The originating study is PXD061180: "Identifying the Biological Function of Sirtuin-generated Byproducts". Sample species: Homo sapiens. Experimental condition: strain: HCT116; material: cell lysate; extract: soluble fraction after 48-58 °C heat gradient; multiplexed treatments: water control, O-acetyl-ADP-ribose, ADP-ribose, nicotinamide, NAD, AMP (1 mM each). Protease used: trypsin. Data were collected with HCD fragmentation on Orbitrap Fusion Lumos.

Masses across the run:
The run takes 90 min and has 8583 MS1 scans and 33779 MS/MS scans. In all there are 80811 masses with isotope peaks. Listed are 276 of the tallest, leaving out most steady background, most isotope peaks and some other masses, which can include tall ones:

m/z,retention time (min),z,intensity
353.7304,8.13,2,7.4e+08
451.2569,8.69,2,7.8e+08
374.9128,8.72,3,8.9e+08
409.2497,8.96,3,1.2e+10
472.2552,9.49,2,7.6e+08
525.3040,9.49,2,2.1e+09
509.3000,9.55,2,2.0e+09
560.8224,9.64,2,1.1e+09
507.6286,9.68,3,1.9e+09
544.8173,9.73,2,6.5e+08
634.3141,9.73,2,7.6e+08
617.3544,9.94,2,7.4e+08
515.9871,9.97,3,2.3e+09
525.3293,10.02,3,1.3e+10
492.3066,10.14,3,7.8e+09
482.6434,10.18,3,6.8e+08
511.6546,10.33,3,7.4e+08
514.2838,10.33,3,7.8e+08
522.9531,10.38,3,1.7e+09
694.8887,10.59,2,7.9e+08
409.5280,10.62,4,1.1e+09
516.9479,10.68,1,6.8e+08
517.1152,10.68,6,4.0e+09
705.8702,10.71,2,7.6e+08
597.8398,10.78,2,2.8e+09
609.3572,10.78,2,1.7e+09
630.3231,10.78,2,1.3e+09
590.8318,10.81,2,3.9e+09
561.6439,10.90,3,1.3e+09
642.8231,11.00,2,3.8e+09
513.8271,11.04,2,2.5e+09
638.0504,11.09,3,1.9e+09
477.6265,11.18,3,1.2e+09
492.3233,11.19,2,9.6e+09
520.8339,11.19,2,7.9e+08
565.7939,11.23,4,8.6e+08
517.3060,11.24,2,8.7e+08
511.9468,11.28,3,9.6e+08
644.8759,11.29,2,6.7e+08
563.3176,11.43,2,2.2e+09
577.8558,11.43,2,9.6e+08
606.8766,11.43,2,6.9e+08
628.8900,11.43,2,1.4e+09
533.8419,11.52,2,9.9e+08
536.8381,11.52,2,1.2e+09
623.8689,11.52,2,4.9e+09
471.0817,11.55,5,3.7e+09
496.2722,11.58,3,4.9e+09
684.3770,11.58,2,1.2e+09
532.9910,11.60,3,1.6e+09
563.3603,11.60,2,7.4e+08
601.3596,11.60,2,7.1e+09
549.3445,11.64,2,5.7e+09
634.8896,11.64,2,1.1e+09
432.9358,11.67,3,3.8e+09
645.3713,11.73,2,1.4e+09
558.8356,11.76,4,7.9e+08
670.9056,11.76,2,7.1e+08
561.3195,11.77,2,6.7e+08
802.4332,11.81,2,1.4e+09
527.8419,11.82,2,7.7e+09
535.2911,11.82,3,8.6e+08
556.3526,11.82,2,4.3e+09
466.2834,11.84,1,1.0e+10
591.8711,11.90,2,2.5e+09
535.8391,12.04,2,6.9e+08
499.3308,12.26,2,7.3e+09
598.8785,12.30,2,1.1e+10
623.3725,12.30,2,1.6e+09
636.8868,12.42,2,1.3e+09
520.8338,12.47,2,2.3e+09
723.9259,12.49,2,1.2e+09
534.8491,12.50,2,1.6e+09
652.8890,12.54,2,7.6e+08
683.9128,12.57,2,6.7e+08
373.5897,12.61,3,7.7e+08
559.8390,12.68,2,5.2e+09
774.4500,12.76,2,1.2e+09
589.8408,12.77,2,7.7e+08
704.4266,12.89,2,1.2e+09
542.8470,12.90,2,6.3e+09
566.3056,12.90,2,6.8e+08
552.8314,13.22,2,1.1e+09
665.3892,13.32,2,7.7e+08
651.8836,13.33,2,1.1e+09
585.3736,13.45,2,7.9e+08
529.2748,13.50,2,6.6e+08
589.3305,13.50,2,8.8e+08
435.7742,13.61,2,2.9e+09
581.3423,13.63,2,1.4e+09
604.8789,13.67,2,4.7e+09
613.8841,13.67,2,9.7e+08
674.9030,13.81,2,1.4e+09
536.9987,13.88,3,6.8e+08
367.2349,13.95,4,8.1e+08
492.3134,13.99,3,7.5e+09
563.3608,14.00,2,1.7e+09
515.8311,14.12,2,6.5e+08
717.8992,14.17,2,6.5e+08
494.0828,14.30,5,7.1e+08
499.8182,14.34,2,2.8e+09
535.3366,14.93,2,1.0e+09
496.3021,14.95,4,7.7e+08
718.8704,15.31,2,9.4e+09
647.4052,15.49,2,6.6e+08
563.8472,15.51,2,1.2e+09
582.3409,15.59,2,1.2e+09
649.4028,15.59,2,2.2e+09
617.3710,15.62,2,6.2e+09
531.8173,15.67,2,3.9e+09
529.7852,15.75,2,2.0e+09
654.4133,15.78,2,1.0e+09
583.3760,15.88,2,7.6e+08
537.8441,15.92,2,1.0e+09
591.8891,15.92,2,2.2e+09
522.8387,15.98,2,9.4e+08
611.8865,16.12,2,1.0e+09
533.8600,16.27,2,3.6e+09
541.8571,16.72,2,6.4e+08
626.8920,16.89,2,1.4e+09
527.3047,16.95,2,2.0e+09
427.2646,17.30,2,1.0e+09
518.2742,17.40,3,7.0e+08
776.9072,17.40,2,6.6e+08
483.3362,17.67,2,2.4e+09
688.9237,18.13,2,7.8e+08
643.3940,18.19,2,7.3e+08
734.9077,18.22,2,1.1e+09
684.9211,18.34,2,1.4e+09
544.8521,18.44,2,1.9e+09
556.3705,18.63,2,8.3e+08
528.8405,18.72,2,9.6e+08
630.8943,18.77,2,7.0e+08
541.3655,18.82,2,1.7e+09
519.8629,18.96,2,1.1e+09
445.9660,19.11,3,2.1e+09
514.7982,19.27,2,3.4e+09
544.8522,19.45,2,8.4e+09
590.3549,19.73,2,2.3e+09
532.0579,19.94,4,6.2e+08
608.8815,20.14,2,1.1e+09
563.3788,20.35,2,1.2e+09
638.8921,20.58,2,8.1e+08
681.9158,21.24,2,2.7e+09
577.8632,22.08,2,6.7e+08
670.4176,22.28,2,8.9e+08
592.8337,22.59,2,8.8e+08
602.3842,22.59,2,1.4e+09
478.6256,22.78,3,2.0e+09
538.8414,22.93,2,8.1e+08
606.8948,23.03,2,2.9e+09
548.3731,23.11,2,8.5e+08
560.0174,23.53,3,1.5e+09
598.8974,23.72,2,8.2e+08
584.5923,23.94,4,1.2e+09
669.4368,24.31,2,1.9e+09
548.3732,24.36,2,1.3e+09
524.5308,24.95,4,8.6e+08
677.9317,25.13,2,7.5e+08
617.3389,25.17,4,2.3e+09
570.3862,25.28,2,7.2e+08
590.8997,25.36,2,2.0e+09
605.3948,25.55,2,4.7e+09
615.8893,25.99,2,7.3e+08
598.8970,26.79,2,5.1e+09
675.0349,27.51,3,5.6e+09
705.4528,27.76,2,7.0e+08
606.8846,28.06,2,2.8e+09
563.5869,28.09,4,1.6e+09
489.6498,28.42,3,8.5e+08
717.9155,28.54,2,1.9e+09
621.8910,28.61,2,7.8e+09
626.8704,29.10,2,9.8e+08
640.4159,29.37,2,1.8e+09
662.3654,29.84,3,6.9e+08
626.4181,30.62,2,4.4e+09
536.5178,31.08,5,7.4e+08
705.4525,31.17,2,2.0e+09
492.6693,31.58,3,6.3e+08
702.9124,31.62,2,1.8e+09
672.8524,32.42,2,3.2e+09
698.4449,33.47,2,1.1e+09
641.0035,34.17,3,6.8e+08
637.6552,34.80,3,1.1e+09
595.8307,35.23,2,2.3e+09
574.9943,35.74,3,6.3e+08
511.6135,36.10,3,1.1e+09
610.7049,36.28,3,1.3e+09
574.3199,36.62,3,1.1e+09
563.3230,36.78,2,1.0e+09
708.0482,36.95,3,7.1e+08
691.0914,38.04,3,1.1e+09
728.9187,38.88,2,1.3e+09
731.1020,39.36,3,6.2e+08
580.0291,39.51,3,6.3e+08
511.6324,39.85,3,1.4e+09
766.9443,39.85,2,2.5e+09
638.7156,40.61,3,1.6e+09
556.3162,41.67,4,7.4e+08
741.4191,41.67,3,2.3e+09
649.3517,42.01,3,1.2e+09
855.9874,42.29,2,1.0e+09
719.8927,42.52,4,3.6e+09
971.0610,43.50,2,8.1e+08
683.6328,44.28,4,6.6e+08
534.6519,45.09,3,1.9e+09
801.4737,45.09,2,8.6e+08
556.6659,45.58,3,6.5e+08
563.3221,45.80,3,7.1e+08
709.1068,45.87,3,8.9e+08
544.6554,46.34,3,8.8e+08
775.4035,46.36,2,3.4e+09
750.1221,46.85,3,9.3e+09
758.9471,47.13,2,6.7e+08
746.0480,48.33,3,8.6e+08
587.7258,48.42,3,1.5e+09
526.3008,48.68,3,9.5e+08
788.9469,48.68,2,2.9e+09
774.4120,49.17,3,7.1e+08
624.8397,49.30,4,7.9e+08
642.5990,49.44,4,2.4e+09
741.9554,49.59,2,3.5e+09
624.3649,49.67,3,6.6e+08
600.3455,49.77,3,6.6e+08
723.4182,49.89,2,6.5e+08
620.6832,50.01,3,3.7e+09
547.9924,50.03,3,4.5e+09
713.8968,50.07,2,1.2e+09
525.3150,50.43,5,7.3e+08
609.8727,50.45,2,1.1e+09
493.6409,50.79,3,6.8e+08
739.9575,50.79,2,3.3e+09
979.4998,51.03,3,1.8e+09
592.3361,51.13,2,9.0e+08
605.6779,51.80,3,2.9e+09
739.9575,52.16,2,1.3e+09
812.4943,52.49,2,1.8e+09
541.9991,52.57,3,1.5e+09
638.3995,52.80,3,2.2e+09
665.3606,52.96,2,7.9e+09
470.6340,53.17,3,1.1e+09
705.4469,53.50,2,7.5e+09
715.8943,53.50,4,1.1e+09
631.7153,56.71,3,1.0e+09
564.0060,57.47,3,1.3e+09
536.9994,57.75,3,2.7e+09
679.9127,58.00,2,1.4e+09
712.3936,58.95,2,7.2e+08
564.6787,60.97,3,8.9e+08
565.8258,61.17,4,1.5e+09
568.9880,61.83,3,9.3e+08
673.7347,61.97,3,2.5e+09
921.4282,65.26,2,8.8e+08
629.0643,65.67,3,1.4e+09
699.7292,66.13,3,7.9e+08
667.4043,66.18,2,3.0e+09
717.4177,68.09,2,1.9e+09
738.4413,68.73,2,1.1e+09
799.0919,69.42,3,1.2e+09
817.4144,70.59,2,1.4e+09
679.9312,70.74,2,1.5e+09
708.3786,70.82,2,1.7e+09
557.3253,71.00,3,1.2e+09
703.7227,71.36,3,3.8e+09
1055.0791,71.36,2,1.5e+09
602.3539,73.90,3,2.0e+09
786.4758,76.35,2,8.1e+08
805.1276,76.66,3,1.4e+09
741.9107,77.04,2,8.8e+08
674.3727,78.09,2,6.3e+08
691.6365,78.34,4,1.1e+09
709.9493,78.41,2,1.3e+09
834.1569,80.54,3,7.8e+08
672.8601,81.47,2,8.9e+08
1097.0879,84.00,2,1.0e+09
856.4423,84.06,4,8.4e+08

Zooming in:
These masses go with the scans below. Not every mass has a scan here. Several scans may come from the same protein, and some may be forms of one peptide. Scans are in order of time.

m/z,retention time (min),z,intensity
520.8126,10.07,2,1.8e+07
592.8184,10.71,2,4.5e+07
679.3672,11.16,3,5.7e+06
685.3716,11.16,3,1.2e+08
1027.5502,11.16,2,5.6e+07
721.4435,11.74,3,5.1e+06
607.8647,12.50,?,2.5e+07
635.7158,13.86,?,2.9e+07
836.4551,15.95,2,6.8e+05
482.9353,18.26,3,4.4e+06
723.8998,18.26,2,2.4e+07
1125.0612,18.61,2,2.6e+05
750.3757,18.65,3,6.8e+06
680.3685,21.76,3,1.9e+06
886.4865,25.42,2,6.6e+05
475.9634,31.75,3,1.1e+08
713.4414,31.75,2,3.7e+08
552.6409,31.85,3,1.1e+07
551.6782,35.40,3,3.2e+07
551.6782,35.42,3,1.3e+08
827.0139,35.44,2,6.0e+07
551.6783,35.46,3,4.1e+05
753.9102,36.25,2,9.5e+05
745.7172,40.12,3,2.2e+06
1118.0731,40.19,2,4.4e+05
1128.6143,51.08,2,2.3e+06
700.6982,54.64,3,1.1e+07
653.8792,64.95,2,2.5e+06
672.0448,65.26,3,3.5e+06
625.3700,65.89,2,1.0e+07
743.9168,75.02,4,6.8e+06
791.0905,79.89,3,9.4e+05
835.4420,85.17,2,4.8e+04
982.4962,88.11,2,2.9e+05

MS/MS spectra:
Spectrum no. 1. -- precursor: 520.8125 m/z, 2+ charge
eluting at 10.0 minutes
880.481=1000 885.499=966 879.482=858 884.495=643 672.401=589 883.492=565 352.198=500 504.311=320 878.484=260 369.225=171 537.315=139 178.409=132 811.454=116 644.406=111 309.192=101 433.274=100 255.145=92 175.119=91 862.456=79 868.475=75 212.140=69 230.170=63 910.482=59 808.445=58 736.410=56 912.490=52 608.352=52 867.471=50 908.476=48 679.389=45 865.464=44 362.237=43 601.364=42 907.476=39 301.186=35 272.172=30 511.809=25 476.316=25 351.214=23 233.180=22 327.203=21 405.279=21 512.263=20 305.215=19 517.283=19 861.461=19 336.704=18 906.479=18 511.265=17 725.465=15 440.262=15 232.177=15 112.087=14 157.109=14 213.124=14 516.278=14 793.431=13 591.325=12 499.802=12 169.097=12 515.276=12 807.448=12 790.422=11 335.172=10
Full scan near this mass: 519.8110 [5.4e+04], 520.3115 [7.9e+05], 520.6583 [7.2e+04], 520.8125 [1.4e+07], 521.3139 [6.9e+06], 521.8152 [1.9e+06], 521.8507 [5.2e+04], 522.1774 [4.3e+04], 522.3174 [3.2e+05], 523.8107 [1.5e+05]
Fragment matches:
175.119	y1
272.172	y2
369.225	y3
440.262	y4
537.315	y5
608.352	y6
679.389	y7
362.237	b1
433.274	b2
504.311	b3
601.364	b4
672.401	b5
157.109	y1-H2O
255.145	y2-NH3
351.214	y3-H2O
352.198	y3-NH3
591.325	y6-NH3
405.279	a2
476.316	a3
644.406	a5
511.809	parent-H2O²⁺
112.087	immonium R-NH3
305.215	whole tag
Proposed sequence: [TMTpro]-GAAPAPPR
Estimated confidence: very strong, 99%
Alternatives: nothing close

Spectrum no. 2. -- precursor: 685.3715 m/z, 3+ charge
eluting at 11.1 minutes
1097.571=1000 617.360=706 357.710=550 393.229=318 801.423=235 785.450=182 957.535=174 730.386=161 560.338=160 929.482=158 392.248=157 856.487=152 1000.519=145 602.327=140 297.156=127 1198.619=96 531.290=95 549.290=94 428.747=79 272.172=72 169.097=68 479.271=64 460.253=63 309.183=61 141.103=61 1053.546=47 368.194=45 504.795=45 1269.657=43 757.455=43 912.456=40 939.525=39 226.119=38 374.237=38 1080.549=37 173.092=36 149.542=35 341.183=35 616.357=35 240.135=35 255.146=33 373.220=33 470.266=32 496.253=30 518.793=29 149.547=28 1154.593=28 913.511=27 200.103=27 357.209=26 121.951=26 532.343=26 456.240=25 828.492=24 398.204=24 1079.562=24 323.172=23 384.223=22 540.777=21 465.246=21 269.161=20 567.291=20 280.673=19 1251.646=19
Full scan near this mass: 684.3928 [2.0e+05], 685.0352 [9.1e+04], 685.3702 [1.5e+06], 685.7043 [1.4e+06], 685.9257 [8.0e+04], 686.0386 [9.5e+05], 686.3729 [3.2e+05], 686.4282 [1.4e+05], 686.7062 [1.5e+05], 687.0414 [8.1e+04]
Fragment matches:
272.172	y2
373.220	y3
460.253	y4
531.290	y5
602.327	y6
730.386	y7
801.423	y8
929.482	y9
465.246	y9²⁺
1000.519	y10
1097.571	y11
549.290	y11²⁺
1198.619	y12
1269.657	y13
392.248	b1
560.338	b3
617.360	b4
785.450	b6
856.487	b7
957.535	b8
255.146	y2-NH3
912.456	y9-NH3
456.240	y9-H2O²⁺
1079.562	y11-H2O
1080.549	y11-NH3
540.777	y11-NH3²⁺
1251.646	y13-H2O
939.525	b8-H2O
532.343	a3
757.455	a6
828.492	a7
141.103	int PA-CO
169.097	int PA
173.092	int AT
200.103	int AQ
226.119	int PAG
240.135	int PAA
297.156	int PAQ
323.172	int PAGP
341.183	int PAAT
368.194	int PAQA
398.204	int TPAQ
496.253	int PAQAQ
567.291	int PAQAQA
Proposed sequence: [TMTpro]-SPAGPAATPAQAQAASTPR
Estimated confidence: very strong, 99%
Alternatives: nothing close

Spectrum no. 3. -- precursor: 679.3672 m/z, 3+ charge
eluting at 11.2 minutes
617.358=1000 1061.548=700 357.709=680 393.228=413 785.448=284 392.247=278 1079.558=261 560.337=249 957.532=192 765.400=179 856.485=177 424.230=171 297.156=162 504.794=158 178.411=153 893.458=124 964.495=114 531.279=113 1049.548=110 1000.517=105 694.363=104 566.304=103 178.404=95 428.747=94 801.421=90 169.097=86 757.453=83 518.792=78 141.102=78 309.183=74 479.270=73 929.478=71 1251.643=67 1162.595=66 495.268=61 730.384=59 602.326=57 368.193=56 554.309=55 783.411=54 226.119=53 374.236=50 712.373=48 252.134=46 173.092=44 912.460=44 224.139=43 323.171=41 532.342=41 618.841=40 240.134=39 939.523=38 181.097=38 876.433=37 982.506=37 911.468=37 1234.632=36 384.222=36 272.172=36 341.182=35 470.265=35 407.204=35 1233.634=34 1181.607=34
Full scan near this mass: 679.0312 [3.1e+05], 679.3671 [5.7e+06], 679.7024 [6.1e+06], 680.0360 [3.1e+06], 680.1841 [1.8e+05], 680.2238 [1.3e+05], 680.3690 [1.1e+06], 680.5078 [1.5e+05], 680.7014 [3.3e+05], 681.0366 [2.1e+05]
Fragment matches: no ion series assigned
Proposed sequence: unidentified

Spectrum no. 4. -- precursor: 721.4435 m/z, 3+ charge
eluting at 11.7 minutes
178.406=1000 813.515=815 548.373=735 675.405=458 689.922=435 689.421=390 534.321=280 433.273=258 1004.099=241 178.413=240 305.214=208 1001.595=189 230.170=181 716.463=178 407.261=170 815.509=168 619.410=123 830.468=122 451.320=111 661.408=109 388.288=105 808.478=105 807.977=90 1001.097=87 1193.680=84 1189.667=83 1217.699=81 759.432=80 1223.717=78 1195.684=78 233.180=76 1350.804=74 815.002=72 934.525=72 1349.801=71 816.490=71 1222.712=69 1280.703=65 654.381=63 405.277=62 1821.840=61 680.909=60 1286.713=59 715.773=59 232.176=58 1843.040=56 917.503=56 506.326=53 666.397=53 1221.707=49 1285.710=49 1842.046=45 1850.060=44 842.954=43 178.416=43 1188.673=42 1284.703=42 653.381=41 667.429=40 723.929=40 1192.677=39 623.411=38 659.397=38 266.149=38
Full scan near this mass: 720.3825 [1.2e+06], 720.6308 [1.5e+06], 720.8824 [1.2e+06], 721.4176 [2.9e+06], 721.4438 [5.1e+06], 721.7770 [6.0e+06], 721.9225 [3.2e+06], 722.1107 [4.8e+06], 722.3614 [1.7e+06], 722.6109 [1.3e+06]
Fragment matches:
451.320	y1
548.373	y2
619.410	y3
716.463	y4
813.515	y5
407.261	y5²⁺
623.411	y6²⁺
815.002	y10²⁺
433.273	b1
534.321	b2
759.432	b4
830.468	b5
917.503	b6
1349.801	b7
675.405	b7²⁺
723.929	b8²⁺
807.977	b10²⁺
666.397	b7-H2O²⁺
405.277	a1
506.326	a2
715.773	parent-NH3³⁺
266.149	int PPA
816.490	int PQASK[TMTpro]
305.214	whole tag
808.478	b10²⁺ 13C
1350.804	b7 13C
Proposed sequence: [TMTpro]-QTPQASK[TMTpro]PPAPK[TMTpro]
Estimated confidence: very strong, 99%
Alternatives: nothing close

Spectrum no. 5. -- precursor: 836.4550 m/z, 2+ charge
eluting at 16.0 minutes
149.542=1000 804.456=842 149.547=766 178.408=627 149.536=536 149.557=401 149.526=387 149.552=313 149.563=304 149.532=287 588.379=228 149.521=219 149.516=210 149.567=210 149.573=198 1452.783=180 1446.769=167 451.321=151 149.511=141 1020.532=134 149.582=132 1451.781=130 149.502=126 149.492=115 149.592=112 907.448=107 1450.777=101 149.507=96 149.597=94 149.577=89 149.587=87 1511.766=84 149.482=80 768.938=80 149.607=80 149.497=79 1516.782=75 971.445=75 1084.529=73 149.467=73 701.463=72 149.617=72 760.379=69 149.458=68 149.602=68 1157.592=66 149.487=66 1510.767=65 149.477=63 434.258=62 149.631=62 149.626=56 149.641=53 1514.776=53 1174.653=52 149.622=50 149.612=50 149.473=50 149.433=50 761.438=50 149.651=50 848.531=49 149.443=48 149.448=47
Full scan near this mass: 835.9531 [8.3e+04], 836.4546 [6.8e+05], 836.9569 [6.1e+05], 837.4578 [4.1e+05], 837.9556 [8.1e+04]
Fragment matches:
451.321	y1
588.379	y2
701.463	y3
848.531	y4
434.258	b1
971.445	b5
1084.529	b6
1174.653	y7-CH4SO
760.379	b4-CH4SO
907.448	b5-CH4SO
1020.532	b6-CH4SO
1157.592	b7-CH4SO
804.456	parent-CH4SO²⁺
Proposed sequence: [TMTpro]-EM[Oxidation]NEFIHK[TMTpro]
Estimated confidence: strong, 90%
Alternatives: nothing close

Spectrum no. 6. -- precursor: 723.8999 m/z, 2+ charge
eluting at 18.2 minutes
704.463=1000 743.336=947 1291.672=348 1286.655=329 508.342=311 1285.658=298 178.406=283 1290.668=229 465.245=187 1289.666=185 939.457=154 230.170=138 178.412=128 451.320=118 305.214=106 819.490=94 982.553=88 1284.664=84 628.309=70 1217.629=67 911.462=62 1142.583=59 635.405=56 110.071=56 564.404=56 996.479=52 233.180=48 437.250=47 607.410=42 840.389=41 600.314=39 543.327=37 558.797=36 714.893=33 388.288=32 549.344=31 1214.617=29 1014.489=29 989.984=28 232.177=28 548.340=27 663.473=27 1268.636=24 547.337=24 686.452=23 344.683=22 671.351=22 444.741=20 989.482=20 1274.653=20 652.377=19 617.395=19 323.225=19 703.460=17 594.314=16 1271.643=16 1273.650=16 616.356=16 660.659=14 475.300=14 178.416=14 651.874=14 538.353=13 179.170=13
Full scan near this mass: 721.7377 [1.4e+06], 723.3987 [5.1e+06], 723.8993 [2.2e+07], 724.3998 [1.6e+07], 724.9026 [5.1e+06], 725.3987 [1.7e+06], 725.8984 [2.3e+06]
Fragment matches:
451.320	y1
508.342	y2
607.410	y3
704.463	y4
819.490	y5
982.553	y6
465.245	b1
628.309	b2
743.336	b3
840.389	b4
939.457	b5
996.479	b6
686.452	y4-H2O
437.250	a1
600.314	a2
911.462	a5
714.893	parent-H2O²⁺
305.214	whole tag
Proposed sequence: [TMTpro]-C[Carbamidomethyl]YDPVGK[TMTpro]
Estimated confidence: very strong, 99%
Alternatives: nothing close

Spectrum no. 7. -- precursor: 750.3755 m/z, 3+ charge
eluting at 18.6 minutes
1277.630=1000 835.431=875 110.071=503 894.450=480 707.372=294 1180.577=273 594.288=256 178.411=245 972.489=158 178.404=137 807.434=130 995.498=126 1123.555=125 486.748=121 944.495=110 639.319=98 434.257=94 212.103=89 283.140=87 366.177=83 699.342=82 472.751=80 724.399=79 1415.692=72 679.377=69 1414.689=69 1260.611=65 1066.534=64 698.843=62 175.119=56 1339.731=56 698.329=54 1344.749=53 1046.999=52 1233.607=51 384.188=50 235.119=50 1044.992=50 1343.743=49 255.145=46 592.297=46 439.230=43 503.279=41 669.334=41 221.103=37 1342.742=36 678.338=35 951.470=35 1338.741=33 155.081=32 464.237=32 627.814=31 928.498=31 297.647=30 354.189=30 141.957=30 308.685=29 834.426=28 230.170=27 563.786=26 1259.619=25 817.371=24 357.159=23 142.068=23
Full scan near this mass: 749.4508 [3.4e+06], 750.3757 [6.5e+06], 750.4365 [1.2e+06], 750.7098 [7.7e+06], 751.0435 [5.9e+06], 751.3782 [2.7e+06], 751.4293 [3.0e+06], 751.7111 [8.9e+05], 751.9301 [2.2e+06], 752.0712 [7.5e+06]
Fragment matches:
175.119	y1
439.230	y3
698.329	y5
894.450	y7
995.498	y8
1066.534	y9
1123.555	y10
1180.577	y11
1277.630	y12
639.319	y12²⁺
1414.689	y13
434.257	b1
594.288	b2
707.372	b3
835.431	b4
972.489	b5
486.748	b5²⁺
563.786	b7²⁺
592.297	b8²⁺
627.814	b9²⁺
678.338	b10²⁺
1259.619	y12-H2O
1260.611	y12-NH3
698.843	y13-H2O²⁺
669.334	b10-H2O²⁺
679.377	a3
807.434	a4
944.495	a5
155.081	int PG
212.103	int PGG
235.119	int HP
283.140	int PGGA
357.159	int PVC[Carbamidomethyl]
384.188	int PGGAT
110.071	immonium H
699.342	y13-H2O²⁺ 13C
1415.692	y13 13C
Proposed sequence: [TMTpro]-EC[Carbamidomethyl]LQHPGGATPVC[Carbamidomethyl]VYTR
Estimated confidence: very strong, 99%
Alternatives: nothing close

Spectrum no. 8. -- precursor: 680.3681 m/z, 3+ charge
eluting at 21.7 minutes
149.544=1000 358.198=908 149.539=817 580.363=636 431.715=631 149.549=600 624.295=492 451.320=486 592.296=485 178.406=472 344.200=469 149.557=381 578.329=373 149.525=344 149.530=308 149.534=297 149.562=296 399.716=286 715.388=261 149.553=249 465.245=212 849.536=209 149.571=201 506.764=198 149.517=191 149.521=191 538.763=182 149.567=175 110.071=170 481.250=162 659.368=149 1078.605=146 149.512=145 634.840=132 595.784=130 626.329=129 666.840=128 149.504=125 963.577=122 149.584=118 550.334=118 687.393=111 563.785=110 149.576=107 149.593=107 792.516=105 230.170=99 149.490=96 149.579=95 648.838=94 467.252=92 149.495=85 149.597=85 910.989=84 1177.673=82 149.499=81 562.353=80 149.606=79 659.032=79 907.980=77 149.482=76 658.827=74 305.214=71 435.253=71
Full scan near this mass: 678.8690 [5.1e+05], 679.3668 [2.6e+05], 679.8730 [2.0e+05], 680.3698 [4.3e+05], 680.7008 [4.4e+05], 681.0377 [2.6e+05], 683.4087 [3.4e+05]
Fragment matches:
451.320	y1
580.363	y2
792.516	y4
849.536	y5
963.577	y6
1078.605	y7
1177.673	y8
465.245	b1
578.329	b2
715.388	b3
358.198	b3²⁺
431.715	b4²⁺
481.250	b5²⁺
538.763	b6²⁺
595.784	b7²⁺
624.295	b8²⁺
562.353	y2-H2O
550.334	a2
687.393	a3
659.032	parent-CH4SO³⁺
110.071	immonium H
305.214	whole tag
659.368	parent-CH4SO³⁺ 13C
Proposed sequence: [TMTpro]-C[Carbamidomethyl]IHM[Oxidation]VDNGIVEK[TMTpro]
Estimated confidence: very strong, 99%
Alternatives: nothing close

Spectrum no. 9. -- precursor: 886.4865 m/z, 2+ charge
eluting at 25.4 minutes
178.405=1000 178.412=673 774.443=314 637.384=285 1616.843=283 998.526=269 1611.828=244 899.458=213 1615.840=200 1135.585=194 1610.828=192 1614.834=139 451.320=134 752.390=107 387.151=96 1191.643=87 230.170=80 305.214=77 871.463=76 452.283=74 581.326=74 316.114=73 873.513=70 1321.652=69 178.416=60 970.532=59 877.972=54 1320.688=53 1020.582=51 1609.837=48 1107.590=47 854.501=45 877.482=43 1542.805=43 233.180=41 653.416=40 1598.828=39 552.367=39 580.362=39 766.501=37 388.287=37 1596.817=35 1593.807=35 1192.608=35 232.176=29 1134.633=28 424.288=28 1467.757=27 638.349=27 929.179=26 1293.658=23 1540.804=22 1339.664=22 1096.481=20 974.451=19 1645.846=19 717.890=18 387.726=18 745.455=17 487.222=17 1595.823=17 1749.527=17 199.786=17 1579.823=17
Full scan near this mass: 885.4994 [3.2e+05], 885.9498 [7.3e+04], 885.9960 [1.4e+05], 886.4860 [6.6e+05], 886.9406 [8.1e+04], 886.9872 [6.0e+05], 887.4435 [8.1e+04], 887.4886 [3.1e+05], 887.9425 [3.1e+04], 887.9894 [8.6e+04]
Fragment matches:
451.320	y1
580.362	y2
637.384	y3
774.443	y4
873.513	y5
1020.582	y6
1134.633	y7
1191.643	y8
1320.688	y9
452.283	b1
581.326	b2
638.349	b3
752.390	b4
899.458	b5
998.526	b6
1135.585	b7
1192.608	b8
1321.652	b9
424.288	a1
871.463	a5
970.532	a6
1107.590	a7
1293.658	a9
877.482	parent-H2O²⁺
877.972	parent-NH3²⁺
305.214	whole tag
Proposed sequence: [TMTpro]-FEGNFVHGEK[TMTpro]
Estimated confidence: very strong, 99%
Alternatives: nothing close

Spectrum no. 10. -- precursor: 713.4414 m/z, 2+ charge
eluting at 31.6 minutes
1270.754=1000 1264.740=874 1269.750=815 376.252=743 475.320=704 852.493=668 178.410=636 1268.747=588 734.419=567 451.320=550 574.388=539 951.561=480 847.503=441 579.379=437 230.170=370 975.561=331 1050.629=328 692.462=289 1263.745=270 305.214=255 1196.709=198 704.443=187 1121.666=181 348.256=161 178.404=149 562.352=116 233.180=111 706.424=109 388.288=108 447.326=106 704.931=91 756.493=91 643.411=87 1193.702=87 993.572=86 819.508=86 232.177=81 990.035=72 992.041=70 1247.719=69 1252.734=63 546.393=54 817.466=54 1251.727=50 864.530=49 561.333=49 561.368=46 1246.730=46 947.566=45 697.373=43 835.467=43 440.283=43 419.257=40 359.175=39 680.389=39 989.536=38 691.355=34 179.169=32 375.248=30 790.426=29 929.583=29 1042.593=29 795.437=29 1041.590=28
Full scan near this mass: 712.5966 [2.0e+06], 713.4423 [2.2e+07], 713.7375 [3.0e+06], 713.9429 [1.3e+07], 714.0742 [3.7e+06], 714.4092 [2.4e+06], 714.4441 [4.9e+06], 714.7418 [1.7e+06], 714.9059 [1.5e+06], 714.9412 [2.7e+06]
Fragment matches:
451.320	y1
579.379	y2
692.462	y3
852.493	y4
951.561	y5
1050.629	y6
376.252	b1
475.320	b2
574.388	b3
734.419	b4
847.503	b5
975.561	b6
561.368	y2-H2O
562.352	y2-NH3
835.467	y4-NH3
348.256	a1
447.326	a2
546.393	a3
706.424	a4
819.508	a5
947.566	a6
704.443	parent-H2O²⁺
704.931	parent-NH3²⁺
359.175	int VVC[Carbamidomethyl]
305.214	whole tag
Proposed sequence: [TMTpro]-AVVC[Carbamidomethyl]IQK[TMTpro]
Estimated confidence: very strong, 99%
Alternatives: nothing close

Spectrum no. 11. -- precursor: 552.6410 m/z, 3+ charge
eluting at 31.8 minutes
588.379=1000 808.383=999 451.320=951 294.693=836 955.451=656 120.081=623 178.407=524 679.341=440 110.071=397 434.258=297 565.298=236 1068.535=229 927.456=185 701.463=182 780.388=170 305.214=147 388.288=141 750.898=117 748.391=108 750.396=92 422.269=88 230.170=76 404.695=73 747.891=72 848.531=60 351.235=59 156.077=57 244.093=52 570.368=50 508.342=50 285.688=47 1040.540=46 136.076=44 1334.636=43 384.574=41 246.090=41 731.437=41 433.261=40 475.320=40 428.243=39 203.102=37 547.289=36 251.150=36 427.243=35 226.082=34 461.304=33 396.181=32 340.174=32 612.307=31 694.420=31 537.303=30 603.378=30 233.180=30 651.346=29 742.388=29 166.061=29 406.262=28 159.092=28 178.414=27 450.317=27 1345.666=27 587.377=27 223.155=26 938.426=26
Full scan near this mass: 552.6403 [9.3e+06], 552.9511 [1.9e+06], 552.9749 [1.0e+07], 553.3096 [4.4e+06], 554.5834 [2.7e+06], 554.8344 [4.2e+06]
Relative to scan 5, the neutral mass is about 15.99 Da lighter. Shared peaks include that scan's b1, y1, y2, y3 and y4. Shifted by that mass: that scan's b5 to 955.451, b6 to 1068.535.
Fragment matches:
451.320	y1
588.379	y2
294.693	y2²⁺
701.463	y3
351.235	y3²⁺
848.531	y4
434.258	b1
565.298	b2
679.341	b3
808.383	b4
955.451	b5
1068.535	b6
570.368	y2-H2O
547.289	b2-H2O
938.426	b5-NH3
406.262	a1
537.303	a2
651.346	a3
780.388	a4
927.456	a5
1040.540	a6
223.155	int IH-CO
226.082	int NE-H2O
244.093	int NE
246.090	int MN
251.150	int IH
110.071	immonium H
120.081	immonium F
305.214	whole tag
Proposed sequence: [TMTpro]-EMNEFIHK[TMTpro]
Estimated confidence: very strong, 99%
Alternatives: nothing close

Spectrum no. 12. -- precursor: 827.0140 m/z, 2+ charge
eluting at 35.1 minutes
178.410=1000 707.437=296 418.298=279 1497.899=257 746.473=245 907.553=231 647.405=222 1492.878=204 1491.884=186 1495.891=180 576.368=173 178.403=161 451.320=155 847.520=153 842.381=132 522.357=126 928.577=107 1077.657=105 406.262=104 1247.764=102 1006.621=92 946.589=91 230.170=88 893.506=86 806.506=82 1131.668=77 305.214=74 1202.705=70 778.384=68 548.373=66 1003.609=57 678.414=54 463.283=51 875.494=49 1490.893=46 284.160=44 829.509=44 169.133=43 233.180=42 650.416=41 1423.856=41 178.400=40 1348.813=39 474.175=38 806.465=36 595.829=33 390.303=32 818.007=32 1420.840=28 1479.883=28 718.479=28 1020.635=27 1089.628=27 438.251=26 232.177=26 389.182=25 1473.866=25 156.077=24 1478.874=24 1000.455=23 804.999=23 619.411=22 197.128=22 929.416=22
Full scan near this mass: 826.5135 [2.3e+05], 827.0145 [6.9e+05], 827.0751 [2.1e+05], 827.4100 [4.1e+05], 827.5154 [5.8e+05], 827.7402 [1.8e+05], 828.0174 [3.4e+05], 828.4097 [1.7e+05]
Fragment matches:
451.320	y1
522.357	y2
650.416	y3
707.437	y4
806.506	y5
907.553	y6
1006.621	y7
1077.657	y8
1247.764	y10
406.262	b1
463.283	b2
576.368	b3
647.405	b4
746.473	b5
847.520	b6
946.589	b7
1003.609	b8
1131.668	b9
1202.705	b10
829.509	b6-H2O
928.577	b7-H2O
548.373	a3
619.411	a4
718.479	a5
818.007	parent-H2O²⁺
305.214	whole tag
Proposed sequence: [TMTpro]-TGLAVTVGQAK[TMTpro]
Estimated confidence: very strong, 99%
Alternatives: nothing close

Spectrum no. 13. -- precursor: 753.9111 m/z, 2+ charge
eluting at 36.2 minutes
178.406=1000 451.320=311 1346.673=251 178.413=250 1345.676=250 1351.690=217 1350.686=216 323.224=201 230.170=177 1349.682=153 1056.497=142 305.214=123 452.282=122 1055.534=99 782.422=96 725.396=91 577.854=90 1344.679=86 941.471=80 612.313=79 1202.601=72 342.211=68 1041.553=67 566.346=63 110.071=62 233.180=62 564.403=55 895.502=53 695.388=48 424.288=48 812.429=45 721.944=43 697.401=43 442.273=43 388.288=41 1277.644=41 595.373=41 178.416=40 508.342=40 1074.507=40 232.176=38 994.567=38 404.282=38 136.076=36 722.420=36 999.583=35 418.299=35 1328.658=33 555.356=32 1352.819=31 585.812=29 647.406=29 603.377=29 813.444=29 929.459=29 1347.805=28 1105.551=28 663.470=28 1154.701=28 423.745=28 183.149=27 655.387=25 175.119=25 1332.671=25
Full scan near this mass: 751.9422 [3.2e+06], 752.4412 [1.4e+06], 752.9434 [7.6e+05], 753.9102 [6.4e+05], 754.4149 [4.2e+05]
Fragment matches:
451.320	y1
566.346	y2
695.388	y3
782.422	y4
895.502	y5
1055.534	y6
452.282	b1
612.313	b2
725.396	b3
812.429	b4
941.471	b5
1056.497	b6
424.288	a1
697.401	a3
305.214	whole tag
Proposed sequence: [TMTpro]-FC[Carbamidomethyl]LSEDK[TMTpro]
Estimated confidence: very strong, 99%
Alternatives: nothing close

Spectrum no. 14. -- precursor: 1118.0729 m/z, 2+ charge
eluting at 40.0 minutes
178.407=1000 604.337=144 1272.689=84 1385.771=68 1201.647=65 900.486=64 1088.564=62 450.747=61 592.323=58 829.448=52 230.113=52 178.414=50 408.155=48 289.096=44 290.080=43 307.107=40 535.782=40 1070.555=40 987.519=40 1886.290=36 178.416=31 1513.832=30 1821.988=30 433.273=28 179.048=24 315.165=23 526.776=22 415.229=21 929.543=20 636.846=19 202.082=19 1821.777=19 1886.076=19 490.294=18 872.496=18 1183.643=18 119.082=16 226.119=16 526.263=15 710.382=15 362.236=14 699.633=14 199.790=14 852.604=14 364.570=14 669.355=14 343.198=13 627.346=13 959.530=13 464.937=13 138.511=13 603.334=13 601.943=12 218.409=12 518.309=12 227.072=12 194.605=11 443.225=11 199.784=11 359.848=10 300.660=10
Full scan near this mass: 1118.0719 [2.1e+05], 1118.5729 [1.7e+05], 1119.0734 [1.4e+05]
Fragment matches:
179.048	y1
307.107	y2
408.155	y3
362.236	b1
433.273	b2
490.294	b3
604.337	b4
829.448	b6
900.486	b7
987.519	b8
1088.564	b9
1201.647	b10
1272.689	b11
1385.771	b12
1513.832	b13
289.096	y2-H2O
290.080	y2-NH3
1070.555	b9-H2O
1183.643	b10-H2O
872.496	a7
315.165	int SNI
343.198	int ITQ
443.225	int LQSN
Proposed sequence: [TMTpro]-GAGNPQASTLALQSNITQC[Carbamidomethyl]
Estimated confidence: very strong, 99%
Alternatives: nothing close

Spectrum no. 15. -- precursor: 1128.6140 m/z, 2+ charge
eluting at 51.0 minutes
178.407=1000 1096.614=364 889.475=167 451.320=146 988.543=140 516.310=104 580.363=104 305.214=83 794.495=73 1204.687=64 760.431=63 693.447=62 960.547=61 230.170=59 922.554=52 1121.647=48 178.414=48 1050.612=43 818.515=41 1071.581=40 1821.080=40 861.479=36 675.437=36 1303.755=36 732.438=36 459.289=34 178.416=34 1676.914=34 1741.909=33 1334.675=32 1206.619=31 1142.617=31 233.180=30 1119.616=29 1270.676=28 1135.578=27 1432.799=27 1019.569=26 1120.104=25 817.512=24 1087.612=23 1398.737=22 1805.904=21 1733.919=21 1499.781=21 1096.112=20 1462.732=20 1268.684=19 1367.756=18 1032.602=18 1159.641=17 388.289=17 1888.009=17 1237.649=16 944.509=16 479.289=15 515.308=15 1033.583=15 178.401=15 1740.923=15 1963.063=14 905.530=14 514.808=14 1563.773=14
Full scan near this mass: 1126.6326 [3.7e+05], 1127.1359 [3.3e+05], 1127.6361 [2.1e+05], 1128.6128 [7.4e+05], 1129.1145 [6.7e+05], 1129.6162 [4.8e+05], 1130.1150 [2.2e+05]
Fragment matches:
451.320	y1
580.363	y2
693.447	y3
794.495	y4
922.554	y5
1050.612	y6
1121.647	y7
1268.684	y8
1367.756	y9
1740.923	y12
459.289	b2
516.310	b3
760.431	b5
889.475	b6
988.543	b7
1135.578	b8
1206.619	b9
1334.675	b10
1462.732	b11
1563.773	b12
1805.904	b14
675.437	y3-H2O
905.530	y5-NH3
1032.602	y6-H2O
1033.583	y6-NH3
1204.687	y8-CH4SO
1303.755	y9-CH4SO
1432.799	y10-CH4SO
1676.914	y12-CH4SO
1071.581	b8-CH4SO
1142.617	b9-CH4SO
1270.676	b10-CH4SO
1398.737	b11-CH4SO
1499.781	b12-CH4SO
1741.909	b14-CH4SO
732.438	a5
861.479	a6
960.547	a7
1096.614	parent-CH4SO²⁺
1119.616	parent-H2O²⁺
1120.104	parent-NH3²⁺
305.214	whole tag
Proposed sequence: [TMTpro]-PGGPFEVM[Oxidation]AQQTLEK[TMTpro]
Estimated confidence: very strong, 99%
Alternatives: nothing close

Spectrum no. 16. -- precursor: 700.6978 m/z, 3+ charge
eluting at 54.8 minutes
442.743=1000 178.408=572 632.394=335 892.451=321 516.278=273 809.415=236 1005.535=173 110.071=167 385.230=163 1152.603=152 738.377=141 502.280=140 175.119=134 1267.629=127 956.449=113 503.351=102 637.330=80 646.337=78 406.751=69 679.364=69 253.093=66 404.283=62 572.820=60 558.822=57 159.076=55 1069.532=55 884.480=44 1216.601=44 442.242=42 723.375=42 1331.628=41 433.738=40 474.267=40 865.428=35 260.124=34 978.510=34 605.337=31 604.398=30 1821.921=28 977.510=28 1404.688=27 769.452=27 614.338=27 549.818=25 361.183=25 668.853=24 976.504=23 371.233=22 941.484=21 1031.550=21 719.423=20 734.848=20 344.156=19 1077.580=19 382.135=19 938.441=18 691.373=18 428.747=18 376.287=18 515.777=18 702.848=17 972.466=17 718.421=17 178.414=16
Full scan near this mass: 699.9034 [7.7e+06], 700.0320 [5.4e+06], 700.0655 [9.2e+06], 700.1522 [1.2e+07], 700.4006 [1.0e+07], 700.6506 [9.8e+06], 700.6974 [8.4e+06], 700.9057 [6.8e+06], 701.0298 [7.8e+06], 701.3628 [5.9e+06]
Fragment matches:
175.119	y1
361.183	y3
474.267	y4
637.330	y5
738.377	y6
809.415	y7
956.449	y8
1069.532	y9
1216.601	y10
1331.628	y11
734.848	y12²⁺
404.283	b1
503.351	b2
632.394	b3
769.452	b4
385.230	b4²⁺
884.480	b5
442.743	b5²⁺
1031.550	b6
516.278	b6²⁺
572.820	b7²⁺
646.337	b8²⁺
344.156	y3-NH3
892.451	y8-CH4SO
938.441	y8-H2O
1005.535	y9-CH4SO
1152.603	y10-CH4SO
1267.629	y11-CH4SO
1404.688	y12-CH4SO
702.848	y12-CH4SO²⁺
433.738	b5-H2O²⁺
723.375	b10-H2O²⁺
376.287	a1
604.398	a3
679.364	parent-CH4SO³⁺
253.093	int HD
382.135	int EHD
110.071	immonium H
Proposed sequence: [TMTpro]-VVEHDFIM[Oxidation]ATYLADR
Estimated confidence: very strong, 99%
Alternatives: nothing close

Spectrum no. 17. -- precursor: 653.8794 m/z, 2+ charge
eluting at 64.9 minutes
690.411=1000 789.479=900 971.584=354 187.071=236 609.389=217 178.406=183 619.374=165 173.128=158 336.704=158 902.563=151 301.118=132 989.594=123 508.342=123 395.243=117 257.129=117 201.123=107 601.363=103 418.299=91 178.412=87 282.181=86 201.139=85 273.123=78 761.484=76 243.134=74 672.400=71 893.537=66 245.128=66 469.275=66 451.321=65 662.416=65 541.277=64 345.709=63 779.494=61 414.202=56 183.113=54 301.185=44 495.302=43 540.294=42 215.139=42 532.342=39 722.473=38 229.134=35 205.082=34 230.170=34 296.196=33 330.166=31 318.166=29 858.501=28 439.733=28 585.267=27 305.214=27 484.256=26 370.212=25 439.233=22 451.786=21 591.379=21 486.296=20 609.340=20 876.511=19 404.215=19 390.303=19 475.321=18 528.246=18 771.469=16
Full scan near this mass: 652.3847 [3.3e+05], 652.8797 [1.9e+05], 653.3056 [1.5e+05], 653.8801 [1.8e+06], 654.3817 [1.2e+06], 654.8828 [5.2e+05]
Fragment matches:
205.082	y2
318.166	y3
418.299	b1
475.321	b2
532.342	b3
619.374	b4
690.411	b5
789.479	b6
902.563	b7
989.594	b8
187.071	y2-H2O
601.363	b4-H2O
672.400	b5-H2O
771.469	b6-H2O
971.584	b8-H2O
390.303	a1
591.379	a4
662.416	a5
761.484	a6
173.128	int IS-CO
183.113	int IS-H2O
201.123	int IS
215.139	int LE-CO
243.134	int LE
330.166	int SLE
305.214	whole tag
Proposed sequence: [TMTpro]-LGGSAVISLEG
Estimated confidence: very strong, 99%
Alternatives: nothing close

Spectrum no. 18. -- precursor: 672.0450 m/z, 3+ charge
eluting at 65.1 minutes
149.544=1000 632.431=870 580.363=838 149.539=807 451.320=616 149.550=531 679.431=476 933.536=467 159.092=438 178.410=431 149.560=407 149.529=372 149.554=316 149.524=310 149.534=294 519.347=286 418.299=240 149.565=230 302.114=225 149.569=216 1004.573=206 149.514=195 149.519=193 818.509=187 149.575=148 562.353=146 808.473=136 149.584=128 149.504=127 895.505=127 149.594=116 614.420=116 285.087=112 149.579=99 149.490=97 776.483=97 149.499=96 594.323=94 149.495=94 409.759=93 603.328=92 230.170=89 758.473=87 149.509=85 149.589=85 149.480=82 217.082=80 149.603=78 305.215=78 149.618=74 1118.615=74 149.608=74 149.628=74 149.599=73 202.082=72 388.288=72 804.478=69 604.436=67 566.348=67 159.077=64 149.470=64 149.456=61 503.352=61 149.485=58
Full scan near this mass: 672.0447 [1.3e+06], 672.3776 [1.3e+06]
Fragment matches:
451.320	y1
580.363	y2
679.431	y3
808.473	y4
895.505	y5
418.299	b1
519.347	b2
632.431	b3
818.509	b4
933.536	b5
1004.573	b6
1118.615	b7
562.353	y2-H2O
614.420	b3-H2O
604.436	a3
159.092	immonium W
305.215	whole tag
Proposed sequence: [TMTpro]-ITLWDANSEVEK[TMTpro] at M+1
Estimated confidence: very strong, 99%
Alternatives: nothing close

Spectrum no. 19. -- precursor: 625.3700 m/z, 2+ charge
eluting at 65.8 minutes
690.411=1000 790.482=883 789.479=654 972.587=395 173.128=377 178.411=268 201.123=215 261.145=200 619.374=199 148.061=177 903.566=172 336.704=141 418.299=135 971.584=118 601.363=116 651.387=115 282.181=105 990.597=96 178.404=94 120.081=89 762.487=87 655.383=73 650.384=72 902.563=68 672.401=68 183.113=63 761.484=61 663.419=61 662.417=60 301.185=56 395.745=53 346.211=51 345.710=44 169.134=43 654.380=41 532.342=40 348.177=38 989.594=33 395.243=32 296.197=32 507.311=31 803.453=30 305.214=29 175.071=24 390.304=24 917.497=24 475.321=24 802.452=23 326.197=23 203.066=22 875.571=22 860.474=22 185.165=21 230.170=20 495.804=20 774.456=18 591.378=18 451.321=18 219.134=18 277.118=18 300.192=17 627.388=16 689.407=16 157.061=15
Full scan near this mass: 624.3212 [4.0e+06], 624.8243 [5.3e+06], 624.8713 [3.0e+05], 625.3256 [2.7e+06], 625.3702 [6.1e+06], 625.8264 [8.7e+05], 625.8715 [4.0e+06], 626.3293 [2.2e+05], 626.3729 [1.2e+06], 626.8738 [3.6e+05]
Relative to scan 17, this peptide measures about 57.02 Da lighter. Shared peaks include that scan's b1, b2, b3, b4, b5, b6, b7 and b8. Moved by the same mass: scan 17's y2 to 148.061 (y1 here), y3 to 261.145 (y2 here).
Fragment matches:
148.061	y1
261.145	y2
348.177	y3
418.299	b1
475.321	b2
532.342	b3
619.374	b4
690.411	b5
789.479	b6
902.563	b7
989.594	b8
601.363	b4-H2O
672.401	b5-H2O
971.584	b8-H2O
390.304	a1
591.378	a4
662.417	a5
761.484	a6
173.128	int IS-CO
183.113	int IS-H2O
201.123	int IS
282.181	int VIS-H2O
300.192	int VIS
305.214	whole tag
Proposed sequence: [TMTpro]-LGGSAVISLE
Estimated confidence: very strong, 99%
Alternatives: nothing close

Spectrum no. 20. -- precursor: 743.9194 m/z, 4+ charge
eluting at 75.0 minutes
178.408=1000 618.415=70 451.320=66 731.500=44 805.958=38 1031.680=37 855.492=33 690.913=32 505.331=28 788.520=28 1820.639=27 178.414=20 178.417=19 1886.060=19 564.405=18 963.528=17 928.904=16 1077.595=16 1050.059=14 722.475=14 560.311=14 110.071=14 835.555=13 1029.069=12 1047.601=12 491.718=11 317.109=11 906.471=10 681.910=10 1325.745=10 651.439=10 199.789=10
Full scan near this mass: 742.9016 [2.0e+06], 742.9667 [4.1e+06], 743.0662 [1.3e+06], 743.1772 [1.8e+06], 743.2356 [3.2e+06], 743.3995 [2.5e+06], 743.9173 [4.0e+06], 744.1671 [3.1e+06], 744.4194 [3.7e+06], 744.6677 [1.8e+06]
Fragment matches:
451.320	y1
564.405	y2
651.439	y3
722.475	y4
835.555	y5
1031.680	y7
690.913	y10²⁺
805.958	y12²⁺
855.492	y13²⁺
963.528	y15²⁺
505.331	b2
618.415	b3
731.500	b4
788.520	b5
1047.601	b8
681.910	y10-H2O²⁺
317.109	int GSGD
110.071	immonium H
Proposed sequence: [TMTpro]-SILLGSGDSEVTEPDHPVLASIK[TMTpro]
Estimated confidence: very strong, 99%
Alternatives: nothing close

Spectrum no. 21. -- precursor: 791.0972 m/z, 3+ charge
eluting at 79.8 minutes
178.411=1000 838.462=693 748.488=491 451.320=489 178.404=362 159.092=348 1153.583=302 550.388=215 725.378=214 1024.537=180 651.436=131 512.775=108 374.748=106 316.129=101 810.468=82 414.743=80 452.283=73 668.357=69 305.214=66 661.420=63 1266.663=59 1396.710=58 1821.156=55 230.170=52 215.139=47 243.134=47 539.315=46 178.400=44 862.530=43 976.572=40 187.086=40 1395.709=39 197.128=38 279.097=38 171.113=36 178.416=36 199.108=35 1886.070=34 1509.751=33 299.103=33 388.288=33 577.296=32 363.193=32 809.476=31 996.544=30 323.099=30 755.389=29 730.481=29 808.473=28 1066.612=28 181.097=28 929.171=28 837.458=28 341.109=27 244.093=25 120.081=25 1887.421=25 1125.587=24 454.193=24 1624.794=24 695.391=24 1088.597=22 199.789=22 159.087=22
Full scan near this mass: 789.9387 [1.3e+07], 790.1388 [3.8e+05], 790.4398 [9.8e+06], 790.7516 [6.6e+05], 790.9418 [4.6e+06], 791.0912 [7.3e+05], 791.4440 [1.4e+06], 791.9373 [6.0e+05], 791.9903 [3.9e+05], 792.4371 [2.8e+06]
Fragment matches:
451.320	y1
550.388	y2
651.436	y3
748.488	y4
374.748	y4²⁺
862.530	y5
976.572	y6
452.283	b1
539.315	b2
668.357	b3
725.378	b4
838.462	b5
1024.537	b6
1153.583	b7
1266.663	b8
1395.709	b9
1509.751	b10
730.481	y4-H2O
1088.597	y7-NH3
810.468	a5
996.544	a6
1125.587	a7
171.113	int GL
181.097	int PT-H2O
199.108	int PT
215.139	int EI-CO
243.134	int EI
244.093	int EN
316.129	int WE
120.081	immonium F
159.092	immonium W
305.214	whole tag
1396.710	b9 13C
Proposed sequence: [TMTpro]-FSEGLWEIENNPTVK[TMTpro]
Estimated confidence: very strong, 99%
Alternatives: nothing close

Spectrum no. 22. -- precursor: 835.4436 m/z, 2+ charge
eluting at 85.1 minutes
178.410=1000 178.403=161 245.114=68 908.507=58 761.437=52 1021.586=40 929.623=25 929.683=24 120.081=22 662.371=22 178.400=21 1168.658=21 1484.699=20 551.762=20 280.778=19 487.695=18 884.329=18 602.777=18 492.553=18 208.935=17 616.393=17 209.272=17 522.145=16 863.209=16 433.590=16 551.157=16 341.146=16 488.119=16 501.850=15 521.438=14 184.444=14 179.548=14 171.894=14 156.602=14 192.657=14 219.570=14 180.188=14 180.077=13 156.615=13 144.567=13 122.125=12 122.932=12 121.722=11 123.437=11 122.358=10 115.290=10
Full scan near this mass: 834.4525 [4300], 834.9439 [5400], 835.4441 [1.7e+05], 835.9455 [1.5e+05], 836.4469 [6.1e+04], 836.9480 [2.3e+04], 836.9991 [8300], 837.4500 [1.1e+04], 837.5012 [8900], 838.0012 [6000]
Fragment matches:
245.114	y2
662.371	b3
761.437	b4
908.507	b5
1021.586	b6
1168.658	b7
120.081	immonium F
Proposed sequence: [TMTpro]-EDLVFIFWAPE
Estimated confidence: strong, 85%
Alternatives: nothing close

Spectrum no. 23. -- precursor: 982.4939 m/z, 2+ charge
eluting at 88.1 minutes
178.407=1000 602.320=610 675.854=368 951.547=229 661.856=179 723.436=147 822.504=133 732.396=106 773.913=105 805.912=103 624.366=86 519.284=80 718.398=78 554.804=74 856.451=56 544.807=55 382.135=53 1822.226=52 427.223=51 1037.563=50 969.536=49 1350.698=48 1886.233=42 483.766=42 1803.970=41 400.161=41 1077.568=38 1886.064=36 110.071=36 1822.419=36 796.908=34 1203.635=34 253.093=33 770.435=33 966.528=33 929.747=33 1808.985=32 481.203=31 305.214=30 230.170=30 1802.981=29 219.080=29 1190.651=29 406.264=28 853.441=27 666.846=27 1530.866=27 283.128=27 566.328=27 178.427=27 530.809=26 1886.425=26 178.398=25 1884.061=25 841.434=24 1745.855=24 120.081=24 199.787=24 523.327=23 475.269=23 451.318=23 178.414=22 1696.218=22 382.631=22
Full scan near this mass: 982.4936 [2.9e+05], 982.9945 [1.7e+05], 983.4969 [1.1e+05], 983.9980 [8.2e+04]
Fragment matches:
283.128	y2
406.264	b1
624.366	b3
723.436	b4
822.504	b5
951.547	b6
544.807	b7²⁺
1203.635	b8
602.320	b8²⁺
1350.698	b9
675.854	b9²⁺
732.396	b10²⁺
805.912	b11²⁺
841.434	b12²⁺
666.846	b9-H2O²⁺
796.908	b11-H2O²⁺
219.080	int M[Oxidation]A
253.093	int HD
382.135	int EHD
400.161	int HDF
481.203	int VEHD
110.071	immonium H
120.081	immonium F
305.214	whole tag
Proposed sequence: [TMTpro]-TAFVVEHDFIM[Oxidation]ATY
Estimated confidence: very strong, 99%
Alternatives: nothing close

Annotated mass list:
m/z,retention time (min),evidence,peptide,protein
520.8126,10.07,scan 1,[TMTpro]-GAAPAPPR,TCOF1
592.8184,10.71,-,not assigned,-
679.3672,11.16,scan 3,not assigned,-
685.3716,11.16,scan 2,[TMTpro]-SPAGPAATPAQAQAASTPR,TCOF1
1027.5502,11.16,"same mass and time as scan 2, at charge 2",[TMTpro]-SPAGPAATPAQAQAASTPR,TCOF1
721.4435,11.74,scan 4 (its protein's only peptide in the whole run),[TMTpro]-QTPQASK[TMTpro]PPAPK[TMTpro],OXR1 (rests on one peptide)
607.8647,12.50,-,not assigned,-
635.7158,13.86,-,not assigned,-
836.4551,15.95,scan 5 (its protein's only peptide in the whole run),[TMTpro]-EM[Oxidation]NEFIHK[TMTpro],PNISR (rests on one peptide)
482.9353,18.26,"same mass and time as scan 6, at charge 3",[TMTpro]-C[Carbamidomethyl]YDPVGK[TMTpro],ASPSCR1
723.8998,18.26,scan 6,[TMTpro]-C[Carbamidomethyl]YDPVGK[TMTpro],ASPSCR1
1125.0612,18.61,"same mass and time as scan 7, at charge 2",[TMTpro]-EC[Carbamidomethyl]LQHPGGATPVC[Carbamidomethyl]VYTR,ASPSCR1
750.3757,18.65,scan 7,[TMTpro]-EC[Carbamidomethyl]LQHPGGATPVC[Carbamidomethyl]VYTR,ASPSCR1
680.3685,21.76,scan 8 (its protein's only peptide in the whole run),[TMTpro]-C[Carbamidomethyl]IHM[Oxidation]VDNGIVEK[TMTpro],RAP1GDS1 (rests on one peptide)
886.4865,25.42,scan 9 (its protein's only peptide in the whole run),[TMTpro]-FEGNFVHGEK[TMTpro],SETD7 (rests on one peptide)
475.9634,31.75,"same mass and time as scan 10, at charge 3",[TMTpro]-AVVC[Carbamidomethyl]IQK[TMTpro],ABCE1
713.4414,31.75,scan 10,[TMTpro]-AVVC[Carbamidomethyl]IQK[TMTpro],ABCE1
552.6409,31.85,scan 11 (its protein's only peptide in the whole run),[TMTpro]-EMNEFIHK[TMTpro],PNISR (rests on one peptide)
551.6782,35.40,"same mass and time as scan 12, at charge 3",[TMTpro]-TGLAVTVGQAK[TMTpro],TCOF1
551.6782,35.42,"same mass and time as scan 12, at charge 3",[TMTpro]-TGLAVTVGQAK[TMTpro],TCOF1
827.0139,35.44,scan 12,[TMTpro]-TGLAVTVGQAK[TMTpro],TCOF1
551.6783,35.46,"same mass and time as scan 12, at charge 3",[TMTpro]-TGLAVTVGQAK[TMTpro],TCOF1
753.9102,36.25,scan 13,[TMTpro]-FC[Carbamidomethyl]LSEDK[TMTpro],CFL1
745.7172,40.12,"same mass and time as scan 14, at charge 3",[TMTpro]-GAGNPQASTLALQSNITQC[Carbamidomethyl],TCOF1
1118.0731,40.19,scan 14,[TMTpro]-GAGNPQASTLALQSNITQC[Carbamidomethyl],TCOF1
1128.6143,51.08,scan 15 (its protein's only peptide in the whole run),[TMTpro]-PGGPFEVM[Oxidation]AQQTLEK[TMTpro],SIAE (rests on one peptide)
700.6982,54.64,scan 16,[TMTpro]-VVEHDFIM[Oxidation]ATYLADR,ABCE1
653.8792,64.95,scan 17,[TMTpro]-LGGSAVISLEG,CFL1
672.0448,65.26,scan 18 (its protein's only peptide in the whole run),[TMTpro]-ITLWDANSEVEK[TMTpro] at M+1,WDR53 (rests on one peptide)
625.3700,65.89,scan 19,[TMTpro]-LGGSAVISLE,CFL1
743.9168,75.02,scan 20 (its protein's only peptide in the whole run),[TMTpro]-SILLGSGDSEVTEPDHPVLASIK[TMTpro],ZBTB2 (rests on one peptide)
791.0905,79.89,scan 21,[TMTpro]-FSEGLWEIENNPTVK[TMTpro],HDGF
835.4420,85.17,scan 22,[TMTpro]-EDLVFIFWAPE,CFL1 (or a close relative)
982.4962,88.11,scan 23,[TMTpro]-TAFVVEHDFIM[Oxidation]ATY,ABCE1

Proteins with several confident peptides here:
- Scans 1, 2, 12 and 14: 4 peptides of Treacle protein (TCOF1, Q13428). These scans cover residues 450-457, 706-716, 967-985 and 1280-1298 of its 1488 residues.
- Scans 6 and 7: 2 peptides of Tether containing UBX domain for GLUT4 (ASPSCR1, Q9BZE9). These scans cover residues 126-142 and 174-180 of its 553 residues.
- Scans 10, 16 and 23: 3 peptides of ATP-binding cassette sub-family E member 1 (ABCE1, P61221). These scans cover residues 228-234 and 514-531 of its 599 residues.
- Scans 13, 17, 19 and 22: 4 peptides of Cofilin-1 (CFL1, P23528). These scans cover residues 38-44, 97-107 and 153-163 of its 166 residues. 1 of the peptides could also come from a close relative.